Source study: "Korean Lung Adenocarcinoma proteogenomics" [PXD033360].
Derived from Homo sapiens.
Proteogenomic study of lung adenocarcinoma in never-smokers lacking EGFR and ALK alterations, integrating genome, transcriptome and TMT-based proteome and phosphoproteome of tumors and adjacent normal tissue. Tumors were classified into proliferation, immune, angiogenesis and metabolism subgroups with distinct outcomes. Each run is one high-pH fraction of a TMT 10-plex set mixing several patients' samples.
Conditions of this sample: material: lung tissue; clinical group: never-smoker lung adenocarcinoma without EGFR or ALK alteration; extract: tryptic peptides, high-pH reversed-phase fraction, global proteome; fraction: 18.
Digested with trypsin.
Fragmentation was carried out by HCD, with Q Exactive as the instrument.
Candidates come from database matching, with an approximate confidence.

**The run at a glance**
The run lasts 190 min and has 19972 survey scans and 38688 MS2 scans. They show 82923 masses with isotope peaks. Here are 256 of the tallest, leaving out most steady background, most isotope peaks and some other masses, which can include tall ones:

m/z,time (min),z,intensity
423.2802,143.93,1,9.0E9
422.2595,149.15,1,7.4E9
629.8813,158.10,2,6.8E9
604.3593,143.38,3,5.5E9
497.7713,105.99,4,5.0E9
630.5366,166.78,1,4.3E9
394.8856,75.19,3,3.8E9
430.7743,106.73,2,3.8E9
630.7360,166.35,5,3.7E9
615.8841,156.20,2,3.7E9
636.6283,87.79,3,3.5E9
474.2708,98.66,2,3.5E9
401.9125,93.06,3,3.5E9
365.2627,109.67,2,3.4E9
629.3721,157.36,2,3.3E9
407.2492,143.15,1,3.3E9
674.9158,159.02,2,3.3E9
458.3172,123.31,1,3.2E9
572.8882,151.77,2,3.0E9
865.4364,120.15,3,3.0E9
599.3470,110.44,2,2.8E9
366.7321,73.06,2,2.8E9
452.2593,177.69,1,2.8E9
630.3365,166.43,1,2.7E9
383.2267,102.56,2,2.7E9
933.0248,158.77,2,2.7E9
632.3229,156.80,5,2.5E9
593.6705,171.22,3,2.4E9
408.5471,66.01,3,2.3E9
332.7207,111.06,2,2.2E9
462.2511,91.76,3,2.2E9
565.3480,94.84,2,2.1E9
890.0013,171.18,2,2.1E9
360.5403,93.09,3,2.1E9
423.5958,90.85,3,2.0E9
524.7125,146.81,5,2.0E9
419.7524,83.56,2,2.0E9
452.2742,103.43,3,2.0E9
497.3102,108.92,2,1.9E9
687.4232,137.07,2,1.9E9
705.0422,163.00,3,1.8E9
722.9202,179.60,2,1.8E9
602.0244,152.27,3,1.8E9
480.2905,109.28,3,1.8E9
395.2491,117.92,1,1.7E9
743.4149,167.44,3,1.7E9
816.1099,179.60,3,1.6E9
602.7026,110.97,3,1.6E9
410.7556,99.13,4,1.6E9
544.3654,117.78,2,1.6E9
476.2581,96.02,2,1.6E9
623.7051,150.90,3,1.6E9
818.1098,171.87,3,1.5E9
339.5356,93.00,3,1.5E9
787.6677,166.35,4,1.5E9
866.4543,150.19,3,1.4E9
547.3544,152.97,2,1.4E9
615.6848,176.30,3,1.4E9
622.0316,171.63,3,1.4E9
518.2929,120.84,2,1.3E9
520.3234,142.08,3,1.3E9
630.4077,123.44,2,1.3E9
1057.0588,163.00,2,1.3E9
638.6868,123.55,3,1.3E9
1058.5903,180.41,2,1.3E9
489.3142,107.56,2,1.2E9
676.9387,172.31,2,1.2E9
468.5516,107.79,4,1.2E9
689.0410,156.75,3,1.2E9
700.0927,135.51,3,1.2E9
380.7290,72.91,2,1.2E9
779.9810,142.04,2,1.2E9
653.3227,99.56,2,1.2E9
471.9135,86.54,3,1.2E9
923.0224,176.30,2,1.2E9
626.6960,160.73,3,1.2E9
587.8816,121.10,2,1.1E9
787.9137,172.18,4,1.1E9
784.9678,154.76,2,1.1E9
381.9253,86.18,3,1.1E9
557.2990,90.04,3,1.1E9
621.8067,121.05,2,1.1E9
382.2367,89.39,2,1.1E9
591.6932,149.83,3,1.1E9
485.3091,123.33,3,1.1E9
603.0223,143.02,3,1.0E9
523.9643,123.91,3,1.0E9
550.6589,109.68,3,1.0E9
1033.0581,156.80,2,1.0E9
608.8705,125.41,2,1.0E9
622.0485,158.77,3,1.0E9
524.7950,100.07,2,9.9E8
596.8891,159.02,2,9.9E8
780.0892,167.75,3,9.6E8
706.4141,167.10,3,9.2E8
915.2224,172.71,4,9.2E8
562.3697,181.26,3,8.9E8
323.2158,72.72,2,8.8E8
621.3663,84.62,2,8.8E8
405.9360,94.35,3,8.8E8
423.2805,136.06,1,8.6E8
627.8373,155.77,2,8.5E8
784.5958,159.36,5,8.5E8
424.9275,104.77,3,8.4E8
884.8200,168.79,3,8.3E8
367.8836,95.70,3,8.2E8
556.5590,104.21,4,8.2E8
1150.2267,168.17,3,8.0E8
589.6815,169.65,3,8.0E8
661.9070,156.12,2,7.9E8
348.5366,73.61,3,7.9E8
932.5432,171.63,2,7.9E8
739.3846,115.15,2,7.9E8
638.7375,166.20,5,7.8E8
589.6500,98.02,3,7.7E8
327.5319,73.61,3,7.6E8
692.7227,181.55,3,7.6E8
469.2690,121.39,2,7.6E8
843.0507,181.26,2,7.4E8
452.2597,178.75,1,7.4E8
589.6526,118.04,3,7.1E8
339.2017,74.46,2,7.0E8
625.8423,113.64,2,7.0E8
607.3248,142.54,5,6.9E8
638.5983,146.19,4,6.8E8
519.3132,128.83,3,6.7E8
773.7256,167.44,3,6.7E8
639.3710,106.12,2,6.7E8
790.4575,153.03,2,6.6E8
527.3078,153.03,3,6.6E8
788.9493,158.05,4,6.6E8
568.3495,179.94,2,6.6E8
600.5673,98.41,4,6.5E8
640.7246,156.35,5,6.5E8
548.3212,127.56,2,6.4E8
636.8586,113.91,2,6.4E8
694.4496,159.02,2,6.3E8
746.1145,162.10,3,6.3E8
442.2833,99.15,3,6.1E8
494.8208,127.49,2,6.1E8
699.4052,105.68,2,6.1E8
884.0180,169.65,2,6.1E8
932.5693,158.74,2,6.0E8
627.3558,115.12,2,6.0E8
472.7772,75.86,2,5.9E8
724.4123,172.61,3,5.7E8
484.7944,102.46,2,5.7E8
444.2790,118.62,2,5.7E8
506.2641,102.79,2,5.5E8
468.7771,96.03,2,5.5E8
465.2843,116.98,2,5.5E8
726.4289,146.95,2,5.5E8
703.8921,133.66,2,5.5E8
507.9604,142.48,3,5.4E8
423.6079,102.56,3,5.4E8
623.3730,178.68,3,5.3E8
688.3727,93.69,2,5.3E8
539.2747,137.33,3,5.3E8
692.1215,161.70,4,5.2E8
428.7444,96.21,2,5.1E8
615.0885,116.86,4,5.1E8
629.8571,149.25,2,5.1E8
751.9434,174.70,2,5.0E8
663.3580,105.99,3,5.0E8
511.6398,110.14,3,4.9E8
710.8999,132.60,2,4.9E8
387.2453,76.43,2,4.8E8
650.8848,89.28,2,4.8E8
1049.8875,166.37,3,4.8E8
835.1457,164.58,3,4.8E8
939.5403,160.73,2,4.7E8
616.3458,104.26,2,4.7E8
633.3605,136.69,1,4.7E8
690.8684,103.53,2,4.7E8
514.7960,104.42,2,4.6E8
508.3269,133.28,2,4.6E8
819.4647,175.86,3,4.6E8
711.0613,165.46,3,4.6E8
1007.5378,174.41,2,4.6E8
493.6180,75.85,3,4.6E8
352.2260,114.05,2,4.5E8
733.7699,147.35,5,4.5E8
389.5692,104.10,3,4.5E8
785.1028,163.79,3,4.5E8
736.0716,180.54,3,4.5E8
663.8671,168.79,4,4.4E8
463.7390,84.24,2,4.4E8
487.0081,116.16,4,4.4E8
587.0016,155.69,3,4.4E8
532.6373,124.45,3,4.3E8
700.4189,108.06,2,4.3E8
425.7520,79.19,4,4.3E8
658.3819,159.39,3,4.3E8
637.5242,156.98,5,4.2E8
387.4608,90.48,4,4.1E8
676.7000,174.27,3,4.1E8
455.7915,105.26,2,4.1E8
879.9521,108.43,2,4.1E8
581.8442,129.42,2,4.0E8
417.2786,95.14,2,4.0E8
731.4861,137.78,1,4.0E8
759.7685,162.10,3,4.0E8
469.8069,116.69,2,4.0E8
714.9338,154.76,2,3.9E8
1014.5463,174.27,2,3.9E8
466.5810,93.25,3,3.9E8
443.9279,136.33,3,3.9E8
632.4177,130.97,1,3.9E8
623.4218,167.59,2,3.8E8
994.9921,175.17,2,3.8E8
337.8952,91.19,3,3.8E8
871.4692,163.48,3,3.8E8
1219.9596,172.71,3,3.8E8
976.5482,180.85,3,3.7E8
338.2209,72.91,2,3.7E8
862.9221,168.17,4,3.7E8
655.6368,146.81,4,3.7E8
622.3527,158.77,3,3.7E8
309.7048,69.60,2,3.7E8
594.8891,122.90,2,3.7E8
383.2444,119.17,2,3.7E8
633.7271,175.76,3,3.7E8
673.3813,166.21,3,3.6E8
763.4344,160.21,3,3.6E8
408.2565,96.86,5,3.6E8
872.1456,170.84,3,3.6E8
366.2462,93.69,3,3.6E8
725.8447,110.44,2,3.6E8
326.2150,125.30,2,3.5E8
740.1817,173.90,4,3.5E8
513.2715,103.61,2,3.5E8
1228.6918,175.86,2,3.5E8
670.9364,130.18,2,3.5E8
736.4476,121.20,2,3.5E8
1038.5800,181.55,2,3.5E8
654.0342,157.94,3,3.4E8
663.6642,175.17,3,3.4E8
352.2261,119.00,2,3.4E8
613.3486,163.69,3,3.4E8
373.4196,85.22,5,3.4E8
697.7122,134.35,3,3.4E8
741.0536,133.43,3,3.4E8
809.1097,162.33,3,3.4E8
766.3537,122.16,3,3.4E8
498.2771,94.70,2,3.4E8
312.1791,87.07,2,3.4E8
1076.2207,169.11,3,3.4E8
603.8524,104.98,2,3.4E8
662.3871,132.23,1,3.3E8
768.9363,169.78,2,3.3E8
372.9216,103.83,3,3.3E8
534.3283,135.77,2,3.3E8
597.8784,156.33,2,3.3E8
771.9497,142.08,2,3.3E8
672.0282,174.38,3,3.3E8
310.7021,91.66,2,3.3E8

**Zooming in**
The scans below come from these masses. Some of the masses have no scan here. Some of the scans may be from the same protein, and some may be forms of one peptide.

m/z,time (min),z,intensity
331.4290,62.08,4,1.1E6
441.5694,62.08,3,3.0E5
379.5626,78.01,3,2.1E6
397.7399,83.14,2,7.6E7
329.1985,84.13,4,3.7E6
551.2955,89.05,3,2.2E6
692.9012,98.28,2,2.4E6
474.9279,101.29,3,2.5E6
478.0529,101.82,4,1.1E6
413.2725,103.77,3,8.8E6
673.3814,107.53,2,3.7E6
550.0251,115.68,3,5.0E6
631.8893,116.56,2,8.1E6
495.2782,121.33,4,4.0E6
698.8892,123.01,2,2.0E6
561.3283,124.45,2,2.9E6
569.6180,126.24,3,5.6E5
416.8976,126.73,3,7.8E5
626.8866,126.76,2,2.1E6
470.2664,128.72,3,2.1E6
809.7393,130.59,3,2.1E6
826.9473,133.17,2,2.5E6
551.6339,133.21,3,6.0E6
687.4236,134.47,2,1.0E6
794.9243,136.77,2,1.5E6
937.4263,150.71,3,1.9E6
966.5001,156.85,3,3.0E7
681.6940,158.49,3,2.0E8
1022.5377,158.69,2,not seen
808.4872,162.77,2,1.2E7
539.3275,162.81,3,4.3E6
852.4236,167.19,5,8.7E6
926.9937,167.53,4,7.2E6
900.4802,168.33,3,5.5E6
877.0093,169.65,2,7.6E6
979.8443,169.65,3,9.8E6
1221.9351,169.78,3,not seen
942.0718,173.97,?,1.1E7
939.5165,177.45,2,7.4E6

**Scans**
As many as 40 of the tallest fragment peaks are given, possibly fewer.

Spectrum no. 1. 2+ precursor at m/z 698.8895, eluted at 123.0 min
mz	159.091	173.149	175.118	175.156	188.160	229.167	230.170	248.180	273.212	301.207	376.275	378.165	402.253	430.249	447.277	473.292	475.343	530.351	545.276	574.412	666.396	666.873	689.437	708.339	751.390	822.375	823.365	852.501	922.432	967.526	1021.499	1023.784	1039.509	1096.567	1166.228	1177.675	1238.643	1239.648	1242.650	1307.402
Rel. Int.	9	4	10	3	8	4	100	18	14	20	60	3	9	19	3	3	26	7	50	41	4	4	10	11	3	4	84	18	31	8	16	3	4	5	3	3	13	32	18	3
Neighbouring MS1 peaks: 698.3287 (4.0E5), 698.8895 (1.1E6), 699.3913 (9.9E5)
Assignments: y1 (376.275); y2 (475.343); y3 (574.412); y4 (689.437); y5 (852.501); y6 (967.526); y7 (1096.567); b1 (301.207); b2 (430.249); b3 (545.276); b4 (708.339); b5 (823.365); b6 (922.432); b7 (1021.499); a1 (273.212); a2 (402.253); YDV internal (378.165); whole tag (230.170)
Shortlist:
  [TMT6plex]-AEDYDVVK[TMT6plex] | 99%

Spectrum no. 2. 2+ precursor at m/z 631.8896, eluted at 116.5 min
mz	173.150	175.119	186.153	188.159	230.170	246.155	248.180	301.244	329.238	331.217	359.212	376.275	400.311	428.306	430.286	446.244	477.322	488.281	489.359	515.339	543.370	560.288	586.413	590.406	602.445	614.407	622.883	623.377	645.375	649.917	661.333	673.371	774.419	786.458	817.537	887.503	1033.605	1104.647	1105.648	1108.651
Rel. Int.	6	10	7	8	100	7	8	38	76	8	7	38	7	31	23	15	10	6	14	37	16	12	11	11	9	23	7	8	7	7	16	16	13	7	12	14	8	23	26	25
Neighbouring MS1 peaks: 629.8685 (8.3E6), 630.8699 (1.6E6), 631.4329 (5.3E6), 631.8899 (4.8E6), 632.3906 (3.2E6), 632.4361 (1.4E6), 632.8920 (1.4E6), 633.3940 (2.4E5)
Assignments: y1 (376.275); y2 (489.359); y3 (602.445); y5 (817.537); b1 (331.217); b2 (446.244); b4 (661.333); b5 (774.419); b6 (887.503); precursor-H2O++ (622.883); precursor-NH3++ (623.377); whole tag (230.170)
Shortlist:
  [TMT6plex]-TDSQILK[TMT6plex] | 80%
  [TMT6plex]-TDSQLLK[TMT6plex] | 10%
The I/L forms fit the peaks equally well.

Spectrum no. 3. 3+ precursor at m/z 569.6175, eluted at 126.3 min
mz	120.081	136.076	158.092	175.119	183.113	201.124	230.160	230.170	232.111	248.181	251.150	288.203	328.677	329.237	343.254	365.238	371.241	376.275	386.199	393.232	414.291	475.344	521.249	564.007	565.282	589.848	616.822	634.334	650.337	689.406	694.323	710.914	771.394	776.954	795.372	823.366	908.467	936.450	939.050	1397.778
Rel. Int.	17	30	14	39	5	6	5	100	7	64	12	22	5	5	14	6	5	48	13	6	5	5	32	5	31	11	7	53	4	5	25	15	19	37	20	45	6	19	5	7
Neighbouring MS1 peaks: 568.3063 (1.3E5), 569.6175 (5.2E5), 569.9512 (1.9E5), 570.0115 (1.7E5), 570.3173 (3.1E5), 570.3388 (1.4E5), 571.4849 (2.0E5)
Assignments: y1 (175.119); y4 (521.249); y5 (634.334); y6 (771.394); y6++ (386.199); b1 (393.232); b3 (565.282); b4 (694.323); b5 (823.366); b6 (936.450); y1-NH3 (158.092); a1 (365.238); a5 (795.372); LH internal (251.150); imm(Y) (136.076); whole tag (230.170)
Shortlist:
  [TMT6plex]-YGDEELHLC[Carbamidomethyl]VSR | 99%

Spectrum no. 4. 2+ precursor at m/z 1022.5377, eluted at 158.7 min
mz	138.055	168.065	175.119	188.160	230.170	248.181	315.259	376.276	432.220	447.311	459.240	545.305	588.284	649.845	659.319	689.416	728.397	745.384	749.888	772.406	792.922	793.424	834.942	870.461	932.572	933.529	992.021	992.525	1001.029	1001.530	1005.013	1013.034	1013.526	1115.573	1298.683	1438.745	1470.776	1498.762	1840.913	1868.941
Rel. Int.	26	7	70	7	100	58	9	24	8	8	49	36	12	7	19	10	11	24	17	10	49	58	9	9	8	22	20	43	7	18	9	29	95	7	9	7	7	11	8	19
Assignments: y1 (175.119); y4 (432.220); y5 (545.305); y7 (745.384); y10 (1115.573); y13++ (728.397); y14++ (792.922); b2 (459.240); b3 (588.284); b4 (659.319); b5 (772.406); b9 (1298.683); b9++ (649.845); b11 (1498.762); b11++ (749.888); b13++ (834.942); b14++ (870.461); b15 (1868.941); a11 (1470.776); precursor-H2O++ (1013.034); precursor-NH3++ (1013.526); whole tag (230.170); y14++ M+1 (793.424)
Shortlist:
  [TMT6plex]-NDEALRQLEAELGAER via the M+1 peak | 99%

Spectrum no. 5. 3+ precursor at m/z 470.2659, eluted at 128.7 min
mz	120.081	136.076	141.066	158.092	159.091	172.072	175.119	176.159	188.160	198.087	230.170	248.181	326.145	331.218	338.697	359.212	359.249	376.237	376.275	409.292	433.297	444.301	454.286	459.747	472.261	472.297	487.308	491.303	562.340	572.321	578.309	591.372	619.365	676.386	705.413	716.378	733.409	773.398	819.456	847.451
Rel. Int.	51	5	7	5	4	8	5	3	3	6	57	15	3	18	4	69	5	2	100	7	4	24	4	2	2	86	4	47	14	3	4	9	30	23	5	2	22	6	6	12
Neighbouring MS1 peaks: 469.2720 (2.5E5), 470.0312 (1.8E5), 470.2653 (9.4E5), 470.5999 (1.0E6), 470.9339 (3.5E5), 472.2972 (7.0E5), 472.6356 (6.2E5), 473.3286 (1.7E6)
Assignments: y1 (376.275); y2 (491.303); y3 (562.340); y4++ (338.697); b1 (359.212); b2 (472.297); b3 (619.365); b4 (676.386); b5 (733.409); b6 (847.451); y1-NH3 (359.249); y5-NH3 (716.378); y6-NH3 (773.398); b2-H2O (454.286); a1 (331.218); a2 (444.301); a3 (591.372); a5 (705.413); a6 (819.456); GN internal (172.072); imm(F) (120.081); whole tag (230.170)
Shortlist:
  [TMT6plex]-EIFGGNADK[TMT6plex] | 99%

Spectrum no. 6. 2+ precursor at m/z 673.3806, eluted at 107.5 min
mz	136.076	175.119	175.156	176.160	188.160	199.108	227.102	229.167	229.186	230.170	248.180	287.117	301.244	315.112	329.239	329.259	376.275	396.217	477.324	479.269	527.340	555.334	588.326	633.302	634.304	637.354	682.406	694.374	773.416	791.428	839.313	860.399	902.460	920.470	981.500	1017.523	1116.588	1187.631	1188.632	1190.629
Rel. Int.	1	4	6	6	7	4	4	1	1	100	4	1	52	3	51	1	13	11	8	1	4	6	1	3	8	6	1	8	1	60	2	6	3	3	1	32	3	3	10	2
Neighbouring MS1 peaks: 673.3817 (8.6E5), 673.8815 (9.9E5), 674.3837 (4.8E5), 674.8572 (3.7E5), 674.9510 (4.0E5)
Assignments: y1 (376.275); y2 (477.324); y3 (637.354); y4 (694.374); y5 (791.428); y5++ (396.217); y6 (920.470); y7 (1017.523); b1 (329.239); b3 (555.334); y5-H2O (773.416); y6-H2O (902.460); a1 (301.244); a3 (527.340); PE-CO internal (199.108); PE internal (227.102); PGC[Carbamidomethyl] internal (315.112); whole tag (230.170)
Shortlist:
  [TMT6plex]-VPEPGC[Carbamidomethyl]TK[TMT6plex] | 99%

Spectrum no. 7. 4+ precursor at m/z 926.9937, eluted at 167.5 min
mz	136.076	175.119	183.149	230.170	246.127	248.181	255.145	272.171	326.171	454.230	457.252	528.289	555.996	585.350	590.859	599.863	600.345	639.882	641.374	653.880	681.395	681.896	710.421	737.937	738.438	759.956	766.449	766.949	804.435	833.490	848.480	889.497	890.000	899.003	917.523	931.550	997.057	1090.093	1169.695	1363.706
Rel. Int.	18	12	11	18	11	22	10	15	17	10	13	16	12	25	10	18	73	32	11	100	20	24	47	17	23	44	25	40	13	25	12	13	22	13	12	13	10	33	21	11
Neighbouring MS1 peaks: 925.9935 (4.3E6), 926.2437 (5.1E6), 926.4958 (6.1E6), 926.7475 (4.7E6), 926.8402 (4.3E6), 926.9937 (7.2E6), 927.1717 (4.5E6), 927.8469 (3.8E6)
Assignments: -
Shortlist: no reliable match

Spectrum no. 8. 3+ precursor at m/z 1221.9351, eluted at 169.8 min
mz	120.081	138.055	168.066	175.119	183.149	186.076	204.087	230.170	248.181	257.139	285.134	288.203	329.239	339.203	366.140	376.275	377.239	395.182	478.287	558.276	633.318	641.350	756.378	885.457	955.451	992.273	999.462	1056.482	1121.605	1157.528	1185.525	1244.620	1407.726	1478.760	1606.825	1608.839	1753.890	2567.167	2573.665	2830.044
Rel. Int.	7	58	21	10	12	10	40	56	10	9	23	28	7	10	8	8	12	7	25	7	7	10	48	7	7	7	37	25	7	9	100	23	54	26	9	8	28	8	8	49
Assignments: y1 (175.119); y2 (288.203); y12 (1407.726); y13 (1478.760); y14 (1606.825); y15 (1753.890); b1 (377.239); b2 (478.287); b3 (641.350); b4 (756.378); b6 (999.462); b7 (1056.482); b8 (1185.525); b20-NH3 (2567.167); a8 (1157.528); FH-CO internal (257.139); FH internal (285.134); PIQ internal (339.203); imm(F) (120.081); whole tag (230.170)
Shortlist:
  [TMT6plex]-FTYDQDGEPIQTFHFQAPTMATYQVVELR via the M+2 peak | 90%

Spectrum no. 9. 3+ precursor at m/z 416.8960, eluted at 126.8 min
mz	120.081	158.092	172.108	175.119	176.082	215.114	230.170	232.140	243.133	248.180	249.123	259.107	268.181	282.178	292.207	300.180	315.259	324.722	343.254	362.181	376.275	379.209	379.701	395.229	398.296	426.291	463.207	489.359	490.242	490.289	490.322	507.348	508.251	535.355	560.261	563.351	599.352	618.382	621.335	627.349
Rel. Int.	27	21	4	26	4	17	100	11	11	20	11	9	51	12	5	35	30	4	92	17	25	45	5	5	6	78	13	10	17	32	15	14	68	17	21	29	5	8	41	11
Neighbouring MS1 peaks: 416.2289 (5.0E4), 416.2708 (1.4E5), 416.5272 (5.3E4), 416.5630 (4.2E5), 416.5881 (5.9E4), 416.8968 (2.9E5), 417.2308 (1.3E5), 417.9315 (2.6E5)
Assignments: y1 (175.119); y3 (463.207); y4 (560.261); b1 (343.254); b2 (490.322); b3 (618.382); y1-NH3 (158.092); a1 (315.259); imm(F) (120.081); whole tag (230.170)
Shortlist:
  [TMT6plex]-LFQAPC[Carbamidomethyl]QR | 90%
Likely interfering peptide: [TMT6plex]-LM[Oxidation]HLEFGR (3+), giving y2 (232.140); y3 (379.209); b2 (490.289); y4 (508.251); y5 (621.335); b3 (627.349)

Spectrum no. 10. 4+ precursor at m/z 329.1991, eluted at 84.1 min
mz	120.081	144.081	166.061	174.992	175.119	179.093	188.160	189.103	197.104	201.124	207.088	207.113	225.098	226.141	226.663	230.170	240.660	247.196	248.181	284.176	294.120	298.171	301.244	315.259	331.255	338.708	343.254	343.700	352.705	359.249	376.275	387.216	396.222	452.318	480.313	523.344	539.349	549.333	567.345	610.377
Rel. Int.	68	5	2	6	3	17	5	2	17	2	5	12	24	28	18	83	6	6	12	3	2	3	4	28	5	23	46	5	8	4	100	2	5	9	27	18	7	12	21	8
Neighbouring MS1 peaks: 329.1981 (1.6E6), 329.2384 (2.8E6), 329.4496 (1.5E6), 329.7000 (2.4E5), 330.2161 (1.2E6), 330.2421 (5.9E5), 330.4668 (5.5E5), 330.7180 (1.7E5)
Assignments: y1 (376.275); y2 (523.344); y3 (610.377); b1 (343.254); b2 (480.313); b2++ (240.660); b3 (567.345); b3++ (284.176); b4++ (352.705); b5++ (396.222); y1-NH3 (359.249); b3-H2O (549.333); b4-H2O++ (343.700); b5-H2O++ (387.216); a1 (315.259); a2 (452.318); a3 (539.349); HS-CO internal (197.104); HS-H2O internal (207.088); HS internal (225.098); imm(F) (120.081); whole tag (230.170)
Shortlist:
  [TMT6plex]-IHSHSFK[TMT6plex] | 99%

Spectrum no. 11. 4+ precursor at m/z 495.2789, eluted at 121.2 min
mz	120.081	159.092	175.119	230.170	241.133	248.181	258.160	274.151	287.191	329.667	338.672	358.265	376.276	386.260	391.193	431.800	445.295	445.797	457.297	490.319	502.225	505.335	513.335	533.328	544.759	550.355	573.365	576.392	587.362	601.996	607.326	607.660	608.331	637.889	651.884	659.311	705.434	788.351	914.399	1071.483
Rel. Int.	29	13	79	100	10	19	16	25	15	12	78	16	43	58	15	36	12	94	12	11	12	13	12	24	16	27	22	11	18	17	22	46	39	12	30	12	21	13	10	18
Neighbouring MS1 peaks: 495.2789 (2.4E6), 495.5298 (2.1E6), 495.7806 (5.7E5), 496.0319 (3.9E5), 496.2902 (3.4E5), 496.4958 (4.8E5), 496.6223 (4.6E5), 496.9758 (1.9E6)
Assignments: y1 (175.119); y3 (391.193); y4++ (274.151); y5++ (338.672); y8++ (544.759); b1 (287.191); b2 (386.260); b3 (533.328); b4++ (445.797); b6++ (587.362); b7++ (651.884); b11+++ (601.996); y5-NH3 (659.311); y5-H2O++ (329.667); y6-NH3 (788.351); y8-NH3 (1071.483); a2 (358.265); a3 (505.335); ERTD internal (502.225); imm(F) (120.081); imm(W) (159.092); whole tag (230.170)
Shortlist:
  [TMT6plex]-GVFK[TMT6plex]PWEERTDR | 99%

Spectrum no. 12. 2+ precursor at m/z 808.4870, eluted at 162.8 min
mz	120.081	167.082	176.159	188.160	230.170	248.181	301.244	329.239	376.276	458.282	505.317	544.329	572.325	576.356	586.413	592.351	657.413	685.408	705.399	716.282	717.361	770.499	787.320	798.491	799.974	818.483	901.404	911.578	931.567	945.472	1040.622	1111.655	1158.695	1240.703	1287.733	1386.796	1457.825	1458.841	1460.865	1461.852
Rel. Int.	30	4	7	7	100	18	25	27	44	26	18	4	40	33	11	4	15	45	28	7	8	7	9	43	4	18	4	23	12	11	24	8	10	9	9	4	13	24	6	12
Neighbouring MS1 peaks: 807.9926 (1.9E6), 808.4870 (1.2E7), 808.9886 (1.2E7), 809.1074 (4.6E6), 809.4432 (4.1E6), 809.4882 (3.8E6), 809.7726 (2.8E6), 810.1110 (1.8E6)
Assignments: y1 (376.276); y2 (505.317); y3 (576.356); y4 (705.399); y5 (818.483); y6 (931.567); y8 (1158.695); y9 (1287.733); b1 (329.239); b2 (458.282); b3 (572.325); b4 (685.408); b5 (798.491); b6 (911.578); b7 (1040.622); b8 (1111.655); b9 (1240.703); a1 (301.244); a3 (544.329); a4 (657.413); a5 (770.499); precursor-NH3++ (799.974); whole tag (230.170)
Shortlist:
  [TMT6plex]-VENLLLEAEK[TMT6plex] | 99%

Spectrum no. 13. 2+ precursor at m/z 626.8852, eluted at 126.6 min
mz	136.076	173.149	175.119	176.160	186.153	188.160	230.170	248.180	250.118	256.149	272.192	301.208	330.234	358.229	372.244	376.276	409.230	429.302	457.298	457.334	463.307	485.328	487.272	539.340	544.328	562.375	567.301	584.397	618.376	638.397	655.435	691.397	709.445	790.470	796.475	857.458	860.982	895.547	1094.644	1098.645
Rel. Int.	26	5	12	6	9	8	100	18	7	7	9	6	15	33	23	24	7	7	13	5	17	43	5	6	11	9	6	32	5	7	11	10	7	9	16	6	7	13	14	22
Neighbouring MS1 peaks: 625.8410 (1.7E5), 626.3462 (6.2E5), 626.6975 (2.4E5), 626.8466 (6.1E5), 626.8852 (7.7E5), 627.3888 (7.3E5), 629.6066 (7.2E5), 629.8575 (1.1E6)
Assignments: y1 (376.276); y2 (463.307); y3 (562.375); y4 (709.445); y5 (796.475); y6 (895.547); b1 (358.229); b2 (457.298); b3 (544.328); b4 (691.397); b5 (790.470); a1 (330.234); a2 (429.302); precursor-NH3++ (618.376); whole tag (230.170)
Shortlist:
  [TMT6plex]-QVSFVSK[TMT6plex] | 99%

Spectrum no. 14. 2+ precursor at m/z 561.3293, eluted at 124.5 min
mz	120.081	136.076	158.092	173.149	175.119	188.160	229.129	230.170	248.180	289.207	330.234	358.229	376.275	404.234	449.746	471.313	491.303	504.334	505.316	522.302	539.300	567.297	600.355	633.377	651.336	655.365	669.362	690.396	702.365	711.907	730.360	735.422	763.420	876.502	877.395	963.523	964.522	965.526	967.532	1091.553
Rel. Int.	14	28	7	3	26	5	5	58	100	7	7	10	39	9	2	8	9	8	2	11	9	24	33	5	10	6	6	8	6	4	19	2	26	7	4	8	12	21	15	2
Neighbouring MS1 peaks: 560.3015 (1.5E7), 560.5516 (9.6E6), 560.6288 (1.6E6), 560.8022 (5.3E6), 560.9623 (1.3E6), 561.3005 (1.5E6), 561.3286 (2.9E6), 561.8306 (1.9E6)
Assignments: y1 (175.119); y4 (522.302); b1 (358.229); b2 (471.313); b3 (600.355); b4 (763.420); b5 (876.502); y1-NH3 (158.092); y2-NH3 (229.129); a1 (330.234); a4 (735.422); imm(Y) (136.076); whole tag (230.170)
Shortlist:
  [TMT6plex]-QLEYLAR | 99%

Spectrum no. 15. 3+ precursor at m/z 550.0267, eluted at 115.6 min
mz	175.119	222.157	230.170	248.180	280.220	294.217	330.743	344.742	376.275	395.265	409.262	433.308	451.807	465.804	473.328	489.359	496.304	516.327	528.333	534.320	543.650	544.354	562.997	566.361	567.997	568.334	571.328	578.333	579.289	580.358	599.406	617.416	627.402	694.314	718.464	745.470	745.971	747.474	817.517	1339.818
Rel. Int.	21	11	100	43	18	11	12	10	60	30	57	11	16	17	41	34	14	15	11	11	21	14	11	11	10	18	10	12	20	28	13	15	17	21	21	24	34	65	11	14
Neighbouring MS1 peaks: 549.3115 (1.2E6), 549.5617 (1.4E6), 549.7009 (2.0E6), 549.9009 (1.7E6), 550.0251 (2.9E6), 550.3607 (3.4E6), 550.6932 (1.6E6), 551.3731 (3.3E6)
Assignments: y1 (376.275); y2 (489.359); y3 (617.416); y4 (718.464); b1++ (294.217); b2++ (344.742); b3 (817.517); b3++ (409.262); b4++ (465.804); b5++ (516.327); b6++ (580.358); y3-H2O (599.406); precursor-NH3+++ (544.354); whole tag (230.170)
Shortlist:
  [TMT6plex]-K[TMT6plex]TELTQIK[TMT6plex] | 99%

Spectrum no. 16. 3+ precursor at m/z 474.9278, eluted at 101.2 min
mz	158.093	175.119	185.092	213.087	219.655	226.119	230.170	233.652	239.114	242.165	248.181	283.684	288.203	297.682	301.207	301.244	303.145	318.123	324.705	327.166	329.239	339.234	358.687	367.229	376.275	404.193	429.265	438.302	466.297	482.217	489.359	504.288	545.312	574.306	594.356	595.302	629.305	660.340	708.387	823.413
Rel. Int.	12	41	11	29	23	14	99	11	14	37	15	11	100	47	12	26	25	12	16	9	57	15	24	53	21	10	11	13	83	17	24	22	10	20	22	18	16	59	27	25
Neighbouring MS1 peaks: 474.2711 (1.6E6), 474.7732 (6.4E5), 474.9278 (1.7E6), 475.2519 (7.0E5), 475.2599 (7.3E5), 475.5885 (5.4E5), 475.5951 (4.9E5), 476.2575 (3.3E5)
Assignments: y2 (303.145); y3 (404.193); y5 (629.305); b1 (329.239); b2 (466.297); b2++ (233.652); b3 (594.356); b3++ (297.682); a1 (301.244); a2 (438.302); TPQ internal (327.166); whole tag (230.170)
Shortlist:
  [TMT6plex]-VHQVTPQTHF | 99%

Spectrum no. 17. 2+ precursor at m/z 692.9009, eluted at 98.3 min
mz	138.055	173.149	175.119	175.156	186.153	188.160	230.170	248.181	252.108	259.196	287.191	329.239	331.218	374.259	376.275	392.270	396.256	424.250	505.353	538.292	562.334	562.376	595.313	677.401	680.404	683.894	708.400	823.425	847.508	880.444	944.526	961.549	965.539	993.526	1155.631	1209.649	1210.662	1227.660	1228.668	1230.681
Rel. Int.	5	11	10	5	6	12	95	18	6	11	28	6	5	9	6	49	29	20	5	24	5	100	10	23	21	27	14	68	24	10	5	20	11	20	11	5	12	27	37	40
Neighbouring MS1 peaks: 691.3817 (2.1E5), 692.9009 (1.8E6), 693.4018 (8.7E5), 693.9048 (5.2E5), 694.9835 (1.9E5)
Assignments: -
Shortlist: unknown

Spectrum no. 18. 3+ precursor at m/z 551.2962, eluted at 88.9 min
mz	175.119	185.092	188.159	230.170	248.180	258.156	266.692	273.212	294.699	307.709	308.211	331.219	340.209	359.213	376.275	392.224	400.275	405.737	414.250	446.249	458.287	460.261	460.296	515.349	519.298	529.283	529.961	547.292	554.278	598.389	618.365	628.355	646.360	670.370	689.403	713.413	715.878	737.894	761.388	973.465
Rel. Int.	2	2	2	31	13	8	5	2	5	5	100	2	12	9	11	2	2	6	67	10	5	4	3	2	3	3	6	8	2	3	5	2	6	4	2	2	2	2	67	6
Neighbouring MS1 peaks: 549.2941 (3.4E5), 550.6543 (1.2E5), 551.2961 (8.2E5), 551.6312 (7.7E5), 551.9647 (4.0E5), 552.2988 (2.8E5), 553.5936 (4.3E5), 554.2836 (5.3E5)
Assignments: y1 (376.275); y2++ (266.692); y3++ (340.209); y5++ (446.249); b1 (359.213); b2 (460.261); b3 (547.292); b4 (646.360); b5 (761.388); b7 (973.465); y2-NH3 (515.349); y3-CH4SO++ (308.211); y5-CH4SO++ (414.250); b3-H2O (529.283); b4-H2O (628.355); a1 (331.219); a3 (519.298); a4 (618.365); precursor-CH4SO+++ (529.961); whole tag (230.170)
Shortlist:
  [TMT6plex]-ETSVDPDM[Oxidation]RK[TMT6plex] | 99%

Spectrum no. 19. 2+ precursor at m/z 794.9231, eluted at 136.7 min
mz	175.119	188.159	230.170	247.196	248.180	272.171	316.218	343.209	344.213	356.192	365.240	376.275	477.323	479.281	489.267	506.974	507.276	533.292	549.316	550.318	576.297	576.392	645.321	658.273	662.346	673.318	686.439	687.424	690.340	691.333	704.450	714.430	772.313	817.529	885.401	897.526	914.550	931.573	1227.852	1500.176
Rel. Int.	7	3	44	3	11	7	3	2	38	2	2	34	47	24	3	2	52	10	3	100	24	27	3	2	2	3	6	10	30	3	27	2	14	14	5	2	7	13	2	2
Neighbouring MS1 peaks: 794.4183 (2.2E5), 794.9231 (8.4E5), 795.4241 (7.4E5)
Assignments: y1 (376.275); y2 (477.323); y3 (576.392); y4 (704.450); y5 (817.529); y6 (931.573); b1 (344.213); b2 (507.276); b3 (658.273); b4 (772.313); b5 (885.401); y4-H2O (686.439); y4-NH3 (687.424); y6-NH3 (914.550); b2-H2O (489.267); a1 (316.218); a2 (479.281); NIQ internal (356.192); whole tag (230.170)
Shortlist:
  [TMT6plex]-NYC[Trioxidation]NIQVTK[TMT6plex] | 90%

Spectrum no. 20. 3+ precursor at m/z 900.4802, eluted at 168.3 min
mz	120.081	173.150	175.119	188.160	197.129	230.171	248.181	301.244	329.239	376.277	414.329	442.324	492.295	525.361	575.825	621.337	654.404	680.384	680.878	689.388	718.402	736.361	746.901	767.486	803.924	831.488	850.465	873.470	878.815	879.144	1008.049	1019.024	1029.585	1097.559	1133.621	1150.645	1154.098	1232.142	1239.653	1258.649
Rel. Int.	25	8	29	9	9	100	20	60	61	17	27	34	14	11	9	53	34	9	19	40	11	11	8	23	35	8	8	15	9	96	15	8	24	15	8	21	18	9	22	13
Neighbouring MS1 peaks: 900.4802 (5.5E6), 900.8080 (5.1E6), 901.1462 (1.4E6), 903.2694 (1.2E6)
Assignments: y1 (175.119); y4 (492.295); y5 (621.337); y6 (736.361); y8 (1150.645); y8++ (575.825); y10++ (689.388); y11++ (746.901); y12++ (803.924); b1 (329.239); b2 (442.324); b4 (718.402); b5 (831.488); y8-NH3 (1133.621); y10-H2O++ (680.384); y10-NH3++ (680.878); b3-CH4SO (525.361); b4-CH4SO (654.404); b5-CH4SO (767.486); b7-CH4SO (1029.585); b9-CH4SO (1258.649); a1 (301.244); a2 (414.329); precursor-CH4SO+++ (879.144); imm(F) (120.081); whole tag (230.171)
Shortlist:
  [TMT6plex]-VIM[Oxidation]ELFDNDQVGK[TMT6plex]DEFLGR | 90%

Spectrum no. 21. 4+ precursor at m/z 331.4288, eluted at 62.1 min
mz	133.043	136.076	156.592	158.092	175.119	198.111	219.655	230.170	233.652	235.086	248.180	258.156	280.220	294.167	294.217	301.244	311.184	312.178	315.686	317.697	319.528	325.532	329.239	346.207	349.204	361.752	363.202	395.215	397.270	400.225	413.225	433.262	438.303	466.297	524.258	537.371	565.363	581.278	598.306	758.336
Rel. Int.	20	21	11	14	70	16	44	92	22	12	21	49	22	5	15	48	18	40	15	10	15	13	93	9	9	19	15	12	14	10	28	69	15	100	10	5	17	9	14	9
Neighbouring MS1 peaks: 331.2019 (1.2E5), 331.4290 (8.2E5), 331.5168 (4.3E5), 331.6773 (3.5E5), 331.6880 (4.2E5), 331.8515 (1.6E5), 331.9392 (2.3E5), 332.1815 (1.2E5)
Assignments: y1 (175.119); y2 (312.178); y2++ (156.592); y3 (413.225); y5 (598.306); y6 (758.336); b1 (329.239); b2 (466.297); b2++ (233.652); b3 (565.363); b4++ (363.202); y1-NH3 (158.092); y2-H2O (294.167); y3-H2O (395.215); y3-H2O++ (198.111); y4-NH3 (524.258); y5-NH3 (581.278); a1 (301.244); a2 (438.303); a3 (537.371); imm(C(cam)) (133.043); whole tag (230.170)
Shortlist:
  [TMT6plex]-VHVC[Carbamidomethyl]GQTHR | 99%

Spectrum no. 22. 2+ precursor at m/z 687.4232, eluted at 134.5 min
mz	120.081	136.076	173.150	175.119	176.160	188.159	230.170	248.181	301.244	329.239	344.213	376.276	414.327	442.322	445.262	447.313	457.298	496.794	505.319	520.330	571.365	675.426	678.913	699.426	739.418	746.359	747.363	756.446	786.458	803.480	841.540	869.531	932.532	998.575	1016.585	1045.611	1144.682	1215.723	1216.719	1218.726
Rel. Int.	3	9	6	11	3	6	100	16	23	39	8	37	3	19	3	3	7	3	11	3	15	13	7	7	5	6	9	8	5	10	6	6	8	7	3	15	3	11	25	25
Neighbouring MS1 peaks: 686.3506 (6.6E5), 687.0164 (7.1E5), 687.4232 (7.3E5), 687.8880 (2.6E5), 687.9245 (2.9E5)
Assignments: y1 (376.276); y2 (505.319); y4 (675.426); y5 (803.480); y6 (932.532); y7 (1045.611); b1 (329.239); b2 (442.322); b3 (571.365); b4 (699.426); b5 (756.446); b6 (869.531); b7 (998.575); y5-NH3 (786.458); b5-NH3 (739.418); a1 (301.244); a2 (414.327); a6 (841.540); precursor-NH3++ (678.913); whole tag (230.170)
Shortlist:
  [TMT6plex]-VLEQGLEK[TMT6plex] | 99%

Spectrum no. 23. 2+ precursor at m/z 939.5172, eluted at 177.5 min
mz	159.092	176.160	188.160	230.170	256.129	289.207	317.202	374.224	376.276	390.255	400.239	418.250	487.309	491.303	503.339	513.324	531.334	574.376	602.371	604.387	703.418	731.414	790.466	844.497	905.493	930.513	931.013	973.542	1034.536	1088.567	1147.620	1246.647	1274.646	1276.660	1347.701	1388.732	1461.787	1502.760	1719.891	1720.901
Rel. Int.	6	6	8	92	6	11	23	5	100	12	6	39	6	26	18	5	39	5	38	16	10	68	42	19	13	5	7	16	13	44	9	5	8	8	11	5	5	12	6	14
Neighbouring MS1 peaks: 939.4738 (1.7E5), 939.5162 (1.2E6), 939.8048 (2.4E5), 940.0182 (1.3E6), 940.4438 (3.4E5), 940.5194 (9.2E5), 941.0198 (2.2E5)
Assignments: y1 (376.276); y2 (491.303); y3 (604.387); y4 (790.466); y5 (905.493); y6 (1034.536); y7 (1147.620); y8 (1276.660); y9 (1347.701); b1 (317.202); b2 (418.250); b3 (531.334); b4 (602.371); b5 (731.414); b6 (844.497); b7 (973.542); b8 (1088.567); b9 (1274.646); b11 (1502.760); b2-H2O (400.239); b3-H2O (513.324); a1 (289.207); a2 (390.255); a3 (503.339); a4 (574.376); a5 (703.418); a9 (1246.647); precursor-H2O++ (930.513); imm(W) (159.092); whole tag (230.170); precursor-H2O++ M+1 (931.013)
Shortlist:
  [TMT6plex]-STLAEIEDWLDK[TMT6plex] | 99%

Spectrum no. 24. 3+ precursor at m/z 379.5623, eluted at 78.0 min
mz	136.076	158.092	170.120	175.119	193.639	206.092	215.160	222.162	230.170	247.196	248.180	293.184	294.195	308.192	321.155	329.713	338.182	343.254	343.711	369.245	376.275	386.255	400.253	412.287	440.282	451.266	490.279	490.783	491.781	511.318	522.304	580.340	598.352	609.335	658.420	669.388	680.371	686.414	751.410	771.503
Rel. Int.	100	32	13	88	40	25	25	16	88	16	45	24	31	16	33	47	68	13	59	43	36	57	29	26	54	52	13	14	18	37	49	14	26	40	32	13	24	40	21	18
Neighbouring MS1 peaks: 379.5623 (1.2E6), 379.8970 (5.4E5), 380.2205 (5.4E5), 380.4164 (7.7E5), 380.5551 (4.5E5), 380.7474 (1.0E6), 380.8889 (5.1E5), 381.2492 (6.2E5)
Assignments: y1 (175.119); y2 (338.182); y3 (451.266); y4 (522.304); y5 (609.335); y6 (680.371); y7 (751.410); b1++ (193.639); b4++ (308.192); b5 (686.414); b5++ (343.711); b6++ (400.253); y1-NH3 (158.092); y2-NH3 (321.155); b2-NH3 (440.282); b3-NH3 (511.318); b4-NH3 (598.352); b5-NH3 (669.388); a5 (658.420); imm(Y) (136.076); whole tag (230.170)
Shortlist:
  [TMT6plex]-RAASAIYR | 99%

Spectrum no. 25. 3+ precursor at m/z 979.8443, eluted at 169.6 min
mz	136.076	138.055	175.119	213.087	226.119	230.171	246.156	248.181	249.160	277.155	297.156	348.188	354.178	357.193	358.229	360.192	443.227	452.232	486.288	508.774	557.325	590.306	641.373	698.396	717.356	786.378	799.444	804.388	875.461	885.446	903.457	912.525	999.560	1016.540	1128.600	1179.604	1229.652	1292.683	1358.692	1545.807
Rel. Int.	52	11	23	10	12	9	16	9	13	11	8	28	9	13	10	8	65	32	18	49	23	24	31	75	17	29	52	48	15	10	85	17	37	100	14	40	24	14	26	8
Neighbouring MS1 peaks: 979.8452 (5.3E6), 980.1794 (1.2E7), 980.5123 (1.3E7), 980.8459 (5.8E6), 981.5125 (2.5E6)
Assignments: y1 (175.119); y2 (246.156); y6 (641.373); y7 (698.396); y8 (799.444); y9 (912.525); y10 (999.560); y11 (1128.600); y12 (1229.652); y13 (1358.692); b1 (358.229); b3 (486.288); b4 (557.325); b5 (717.356); b6 (804.388); b7 (903.457); b8 (1016.540); b9 (1179.604); b10 (1292.683); b6-H2O (786.378); b7-H2O (885.446); a7 (875.461); PQ internal (226.119); LY-CO internal (249.160); LY internal (277.155); PQA internal (297.156); GPQA internal (354.178); imm(Y) (136.076); whole tag (230.171)
Shortlist:
  [TMT6plex]-QGAAC[Carbamidomethyl]SVLYLTSVETESLTGPQAVAR | 99%

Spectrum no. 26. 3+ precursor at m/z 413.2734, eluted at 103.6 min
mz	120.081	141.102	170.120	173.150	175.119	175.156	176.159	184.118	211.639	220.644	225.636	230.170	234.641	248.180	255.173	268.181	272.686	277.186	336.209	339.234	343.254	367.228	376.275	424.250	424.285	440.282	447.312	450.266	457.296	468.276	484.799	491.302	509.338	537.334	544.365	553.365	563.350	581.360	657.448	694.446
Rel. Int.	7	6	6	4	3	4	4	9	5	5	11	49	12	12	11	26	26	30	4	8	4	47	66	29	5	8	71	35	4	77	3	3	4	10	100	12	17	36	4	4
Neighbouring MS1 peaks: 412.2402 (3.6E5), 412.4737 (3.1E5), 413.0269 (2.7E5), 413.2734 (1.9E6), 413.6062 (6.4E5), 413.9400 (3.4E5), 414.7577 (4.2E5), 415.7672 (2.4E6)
Assignments: y1 (376.275); y2 (447.312); y3 (544.365); y3++ (272.686); y4 (657.448); b1 (367.228); b1++ (184.118); b2 (468.276); b2++ (234.641); b3 (581.360); b4 (694.446); b2-H2O (450.266); b2-H2O++ (225.636); b3-H2O (563.350); a1 (339.234); a2 (440.282); a3 (553.365); whole tag (230.170)
Shortlist:
  [TMT6plex]-HTIIPAK[TMT6plex] | 99%

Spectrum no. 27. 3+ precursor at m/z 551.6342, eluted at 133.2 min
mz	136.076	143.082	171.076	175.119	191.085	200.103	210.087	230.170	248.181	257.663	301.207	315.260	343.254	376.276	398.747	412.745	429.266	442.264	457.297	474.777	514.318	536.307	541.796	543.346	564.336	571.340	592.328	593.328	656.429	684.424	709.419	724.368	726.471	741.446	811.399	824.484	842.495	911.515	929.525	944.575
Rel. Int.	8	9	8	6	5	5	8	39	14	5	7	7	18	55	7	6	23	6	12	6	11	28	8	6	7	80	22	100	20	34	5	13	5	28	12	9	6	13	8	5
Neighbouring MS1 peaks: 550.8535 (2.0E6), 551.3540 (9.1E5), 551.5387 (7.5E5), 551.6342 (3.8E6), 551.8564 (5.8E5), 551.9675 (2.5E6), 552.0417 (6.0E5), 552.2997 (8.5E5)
Assignments: y1 (376.276); y2 (536.307); y3 (593.328); y4 (724.368); y5 (811.399); b1 (343.254); b2 (457.297); b3 (514.318); b4 (571.340); b5 (684.424); b6 (741.446); b7 (842.495); b8 (929.525); b7-H2O (824.484); b8-H2O (911.515); a1 (315.260); a4 (543.346); a5 (656.429); whole tag (230.170)
Shortlist:
  [TMT6plex]-LNGGLGTSMGC[Carbamidomethyl]K[TMT6plex] | 99%

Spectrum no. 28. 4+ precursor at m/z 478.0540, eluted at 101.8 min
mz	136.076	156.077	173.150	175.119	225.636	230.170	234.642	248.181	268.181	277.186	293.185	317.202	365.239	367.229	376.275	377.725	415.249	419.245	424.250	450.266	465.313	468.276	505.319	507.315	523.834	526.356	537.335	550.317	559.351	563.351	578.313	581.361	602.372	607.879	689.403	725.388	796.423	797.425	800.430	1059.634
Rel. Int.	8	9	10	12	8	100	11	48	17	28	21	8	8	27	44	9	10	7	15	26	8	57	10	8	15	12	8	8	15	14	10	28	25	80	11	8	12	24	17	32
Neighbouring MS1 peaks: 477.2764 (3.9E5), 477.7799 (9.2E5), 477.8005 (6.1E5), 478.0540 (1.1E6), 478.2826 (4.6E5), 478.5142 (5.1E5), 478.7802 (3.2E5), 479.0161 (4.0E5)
Assignments: y1 (376.275); y2 (505.319); y3 (602.372); y4 (689.403); y5++ (523.834); y6++ (559.351); y7++ (607.879); b1 (367.229); b2 (468.276); b2++ (234.642); b3 (581.361); b2-H2O (450.266); b2-H2O++ (225.636); b3-H2O (563.351); PAK[TMT6plex] internal (526.356); whole tag (230.170)
Shortlist:
  [TMT6plex]-HTIIPAK[TMT6plex]SPEK[TMT6plex] via the M+1 peak | 99%

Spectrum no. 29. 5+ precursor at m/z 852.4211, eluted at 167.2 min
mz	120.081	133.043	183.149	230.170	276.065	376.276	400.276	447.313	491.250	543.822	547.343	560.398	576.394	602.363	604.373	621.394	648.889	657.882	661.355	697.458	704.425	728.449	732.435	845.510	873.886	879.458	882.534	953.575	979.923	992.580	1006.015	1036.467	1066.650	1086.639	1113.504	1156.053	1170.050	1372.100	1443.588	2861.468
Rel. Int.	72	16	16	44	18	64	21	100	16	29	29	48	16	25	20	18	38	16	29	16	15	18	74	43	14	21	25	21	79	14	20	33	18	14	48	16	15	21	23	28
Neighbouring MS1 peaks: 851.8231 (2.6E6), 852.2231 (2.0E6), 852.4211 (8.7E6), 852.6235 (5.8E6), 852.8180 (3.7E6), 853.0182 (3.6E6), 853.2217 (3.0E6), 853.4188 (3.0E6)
Assignments: y1 (376.276); y2 (447.313); y3 (560.398); y4 (697.458); y6 (882.534); y7 (953.575); y8 (1066.650); y9++ (602.363); b2 (491.250); b4 (661.355); b6 (879.458); b10 (1443.588); b12++ (873.886); b14++ (979.923); b15++ (1036.467); b17++ (1113.504); b18++ (1170.050); b21++ (1372.100); y10-NH3++ (657.882); C[Carbamidomethyl]D internal (276.065); imm(F) (120.081); imm(C(cam)) (133.043); whole tag (230.170)
Shortlist:
  [TMT6plex]-C[Carbamidomethyl]TLGAFC[Carbamidomethyl]EC[Carbamidomethyl]DFRPDLPGLEC[Carbamidomethyl]DLAQHLAGQHLAK[TMT6plex] | 99%

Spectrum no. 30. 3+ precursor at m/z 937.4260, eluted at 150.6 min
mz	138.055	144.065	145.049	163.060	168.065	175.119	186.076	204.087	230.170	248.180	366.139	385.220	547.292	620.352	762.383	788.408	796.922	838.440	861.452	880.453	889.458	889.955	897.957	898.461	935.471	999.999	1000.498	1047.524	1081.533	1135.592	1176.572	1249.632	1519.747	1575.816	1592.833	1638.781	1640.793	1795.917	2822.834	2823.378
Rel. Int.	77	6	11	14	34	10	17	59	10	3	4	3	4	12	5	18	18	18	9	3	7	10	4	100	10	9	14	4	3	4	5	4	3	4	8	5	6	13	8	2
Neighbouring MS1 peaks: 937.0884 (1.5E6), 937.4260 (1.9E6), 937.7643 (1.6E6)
Assignments: y1 (175.119); y5 (620.352); y7 (935.471); y9 (1135.592); y10 (1249.632); y3-NH3 (385.220); HexNAc fragment (138.055); HexNAc fragment (144.065); HexNAc-2H2O (168.065); HexNAc-H2O (186.076); HexNAc (204.087); HexHexNAc (366.139); Y0++ (796.922); Y1++ (898.461); Y2++ (999.999); Y0 (1592.833); Y1 (1795.917); whole tag (230.170); Y2++ M+1 (1000.498)
Shortlist:
  [TMT6plex]-N[Glycan:HexNAc2Hex5]NTVWEFANIR via the M+1 peak | 90%

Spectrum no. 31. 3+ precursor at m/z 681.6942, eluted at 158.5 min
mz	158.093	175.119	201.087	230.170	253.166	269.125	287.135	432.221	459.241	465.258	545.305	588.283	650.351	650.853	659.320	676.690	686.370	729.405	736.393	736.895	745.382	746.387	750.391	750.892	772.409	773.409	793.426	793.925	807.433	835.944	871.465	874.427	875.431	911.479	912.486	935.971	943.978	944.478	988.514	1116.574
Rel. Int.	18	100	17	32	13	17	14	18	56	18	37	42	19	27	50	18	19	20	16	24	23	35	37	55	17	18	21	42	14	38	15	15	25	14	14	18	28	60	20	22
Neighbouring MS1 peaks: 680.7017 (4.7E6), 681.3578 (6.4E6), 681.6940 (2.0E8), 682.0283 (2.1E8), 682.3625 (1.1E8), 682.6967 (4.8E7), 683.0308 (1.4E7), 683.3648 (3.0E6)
Assignments: y1 (175.119); y4 (432.221); y5 (545.305); y7 (745.382); y8 (874.427); b2 (459.241); b3 (588.283); b4 (659.320); b5 (772.409); y1-NH3 (158.093); y2-NH3 (287.135); b6-NH3 (911.479); whole tag (230.170); b6-NH3 M+1 (912.486)
Shortlist:
  [TMT6plex]-NDEALRQLEAELGAER | 99%

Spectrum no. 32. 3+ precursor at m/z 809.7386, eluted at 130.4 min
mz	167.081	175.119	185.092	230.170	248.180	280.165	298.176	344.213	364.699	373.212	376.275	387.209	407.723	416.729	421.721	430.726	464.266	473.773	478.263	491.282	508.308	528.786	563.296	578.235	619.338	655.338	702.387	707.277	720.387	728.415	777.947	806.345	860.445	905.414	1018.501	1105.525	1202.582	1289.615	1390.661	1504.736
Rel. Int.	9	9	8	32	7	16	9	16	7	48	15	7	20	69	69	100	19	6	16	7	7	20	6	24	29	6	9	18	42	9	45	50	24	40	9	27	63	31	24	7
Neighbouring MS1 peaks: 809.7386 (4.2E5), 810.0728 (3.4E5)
Assignments: y1 (175.119); y5 (578.235); y6 (707.277); y7 (806.345); y8 (905.414); y9 (1018.501); y10 (1105.525); y11 (1202.582); y12 (1289.615); y13 (1390.661); b1 (344.213); b2 (491.282); b3 (619.338); b6-CH4SO (860.445); PSL-H2O internal (280.165); PSL internal (298.176); whole tag (230.170)
Shortlist:
  [TMT6plex]-NFQM[Oxidation]ASITSPSLVVEC[Carbamidomethyl]GGER | 90%

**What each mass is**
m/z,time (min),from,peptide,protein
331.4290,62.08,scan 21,[TMT6plex]-VHVC[Carbamidomethyl]GQTHR,MYOF
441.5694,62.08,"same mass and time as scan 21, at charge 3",[TMT6plex]-VHVC[Carbamidomethyl]GQTHR,MYOF
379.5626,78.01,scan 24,[TMT6plex]-RAASAIYR,a variant or close relative of RALY
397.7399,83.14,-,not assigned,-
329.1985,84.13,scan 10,[TMT6plex]-IHSHSFK[TMT6plex],FNDC3A
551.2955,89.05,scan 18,[TMT6plex]-ETSVDPDM[Oxidation]RK[TMT6plex],SPR
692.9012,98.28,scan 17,not assigned,-
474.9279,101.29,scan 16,[TMT6plex]-VHQVTPQTHF,PITHD1
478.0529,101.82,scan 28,[TMT6plex]-HTIIPAK[TMT6plex]SPEK[TMT6plex] via the M+1 peak,MYOF
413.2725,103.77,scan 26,[TMT6plex]-HTIIPAK[TMT6plex],MYOF
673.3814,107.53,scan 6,[TMT6plex]-VPEPGC[Carbamidomethyl]TK[TMT6plex],SPRR3
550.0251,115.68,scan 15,[TMT6plex]-K[TMT6plex]TELTQIK[TMT6plex],RALY
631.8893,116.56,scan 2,[TMT6plex]-TDSQILK[TMT6plex] (I or L uncertain),INSR (or a close relative)
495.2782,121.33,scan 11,[TMT6plex]-GVFK[TMT6plex]PWEERTDR,PITHD1
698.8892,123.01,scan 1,[TMT6plex]-AEDYDVVK[TMT6plex],ROCK2
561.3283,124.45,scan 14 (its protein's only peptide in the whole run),[TMT6plex]-QLEYLAR,STAU2 (rests on one peptide)
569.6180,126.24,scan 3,[TMT6plex]-YGDEELHLC[Carbamidomethyl]VSR,INSR
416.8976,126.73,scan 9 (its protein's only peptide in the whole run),[TMT6plex]-LFQAPC[Carbamidomethyl]QR,MED27 (rests on one peptide)
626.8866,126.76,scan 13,[TMT6plex]-QVSFVSK[TMT6plex],ARCN1
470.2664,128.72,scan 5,[TMT6plex]-EIFGGNADK[TMT6plex],MYOF
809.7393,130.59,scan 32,[TMT6plex]-NFQM[Oxidation]ASITSPSLVVEC[Carbamidomethyl]GGER,MYOF
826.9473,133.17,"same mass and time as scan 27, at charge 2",[TMT6plex]-LNGGLGTSMGC[Carbamidomethyl]K[TMT6plex],UGP2
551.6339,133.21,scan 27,[TMT6plex]-LNGGLGTSMGC[Carbamidomethyl]K[TMT6plex],UGP2
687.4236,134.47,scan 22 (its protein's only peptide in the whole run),[TMT6plex]-VLEQGLEK[TMT6plex],OLFML1 (rests on one peptide)
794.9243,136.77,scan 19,[TMT6plex]-NYC[Trioxidation]NIQVTK[TMT6plex],ARCN1
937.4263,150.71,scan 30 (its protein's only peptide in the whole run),[TMT6plex]-N[Glycan:HexNAc2Hex5]NTVWEFANIR via the M+1 peak,OLFML1 (rests on one peptide)
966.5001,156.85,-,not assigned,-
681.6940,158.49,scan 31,[TMT6plex]-NDEALRQLEAELGAER,SPR
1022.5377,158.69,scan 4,[TMT6plex]-NDEALRQLEAELGAER via the M+1 peak,SPR
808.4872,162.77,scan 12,[TMT6plex]-VENLLLEAEK[TMT6plex],ROCK2
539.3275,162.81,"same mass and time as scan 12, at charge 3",[TMT6plex]-VENLLLEAEK[TMT6plex],ROCK2
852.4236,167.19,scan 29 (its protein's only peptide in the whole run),[TMT6plex]-C[Carbamidomethyl]TLGAFC[Carbamidomethyl]EC[Carbamidomethyl]DFRPDLPGLEC[Carbamidomethyl]DLAQHLAGQHLAK[TMT6plex],TOR2A (rests on one peptide)
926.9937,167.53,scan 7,not assigned,-
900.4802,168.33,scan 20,[TMT6plex]-VIM[Oxidation]ELFDNDQVGK[TMT6plex]DEFLGR,MYOF
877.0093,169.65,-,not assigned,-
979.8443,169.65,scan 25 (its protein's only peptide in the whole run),[TMT6plex]-QGAAC[Carbamidomethyl]SVLYLTSVETESLTGPQAVAR,TNS2 (rests on one peptide)
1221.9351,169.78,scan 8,[TMT6plex]-FTYDQDGEPIQTFHFQAPTMATYQVVELR via the M+2 peak,SUN2
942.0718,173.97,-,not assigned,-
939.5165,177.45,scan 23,[TMT6plex]-STLAEIEDWLDK[TMT6plex],MYOF

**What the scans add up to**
- Scans 1 and 12: 2 peptides of Rho-associated protein kinase 2 (ROCK2, O75116). These scans cover residues 89-96 and 750-759 of its 1388 residues.
- Scans 2 and 3: 2 peptides of Insulin receptor (INSR, P06213). These scans cover residues 715-721 and 891-902 of its 1382 residues. 1 of the peptides could also come from a close relative.
- Scans 4, 18 and 31: 2 peptides of Sepiapterin reductase (SPR, P35270). These scans cover residues 43-58 and 211-220 of its 261 residues.
- Scans 5, 20, 21, 23, 26, 28 and 32: 7 peptides of Myoferlin (MYOF, Q9NZM1). These scans cover residues 222-230, 383-391, 749-760, 1211-1229, 1318-1337 and 1908-1918 of its 2061 residues.
- Scans 11 and 16: 2 peptides of PITH domain-containing protein 1 (PITHD1, Q9GZP4). These scans cover residues 53-64 and 200-209 of its 211 residues.
- Scans 13 and 19: 2 peptides of Coatomer subunit delta (ARCN1, P48444). These scans cover residues 469-475 and 477-485 of its 511 residues.
- Scans 15 and 24: 2 peptides of RNA-binding protein Raly (RALY, Q9UKM9) or of its close relatives.
- Scans 22 and 30: 2 peptides of Olfactomedin-like protein 1 (OLFML1, Q6UWY5). These scans cover residues 41-48 and 183-193 of its 402 residues.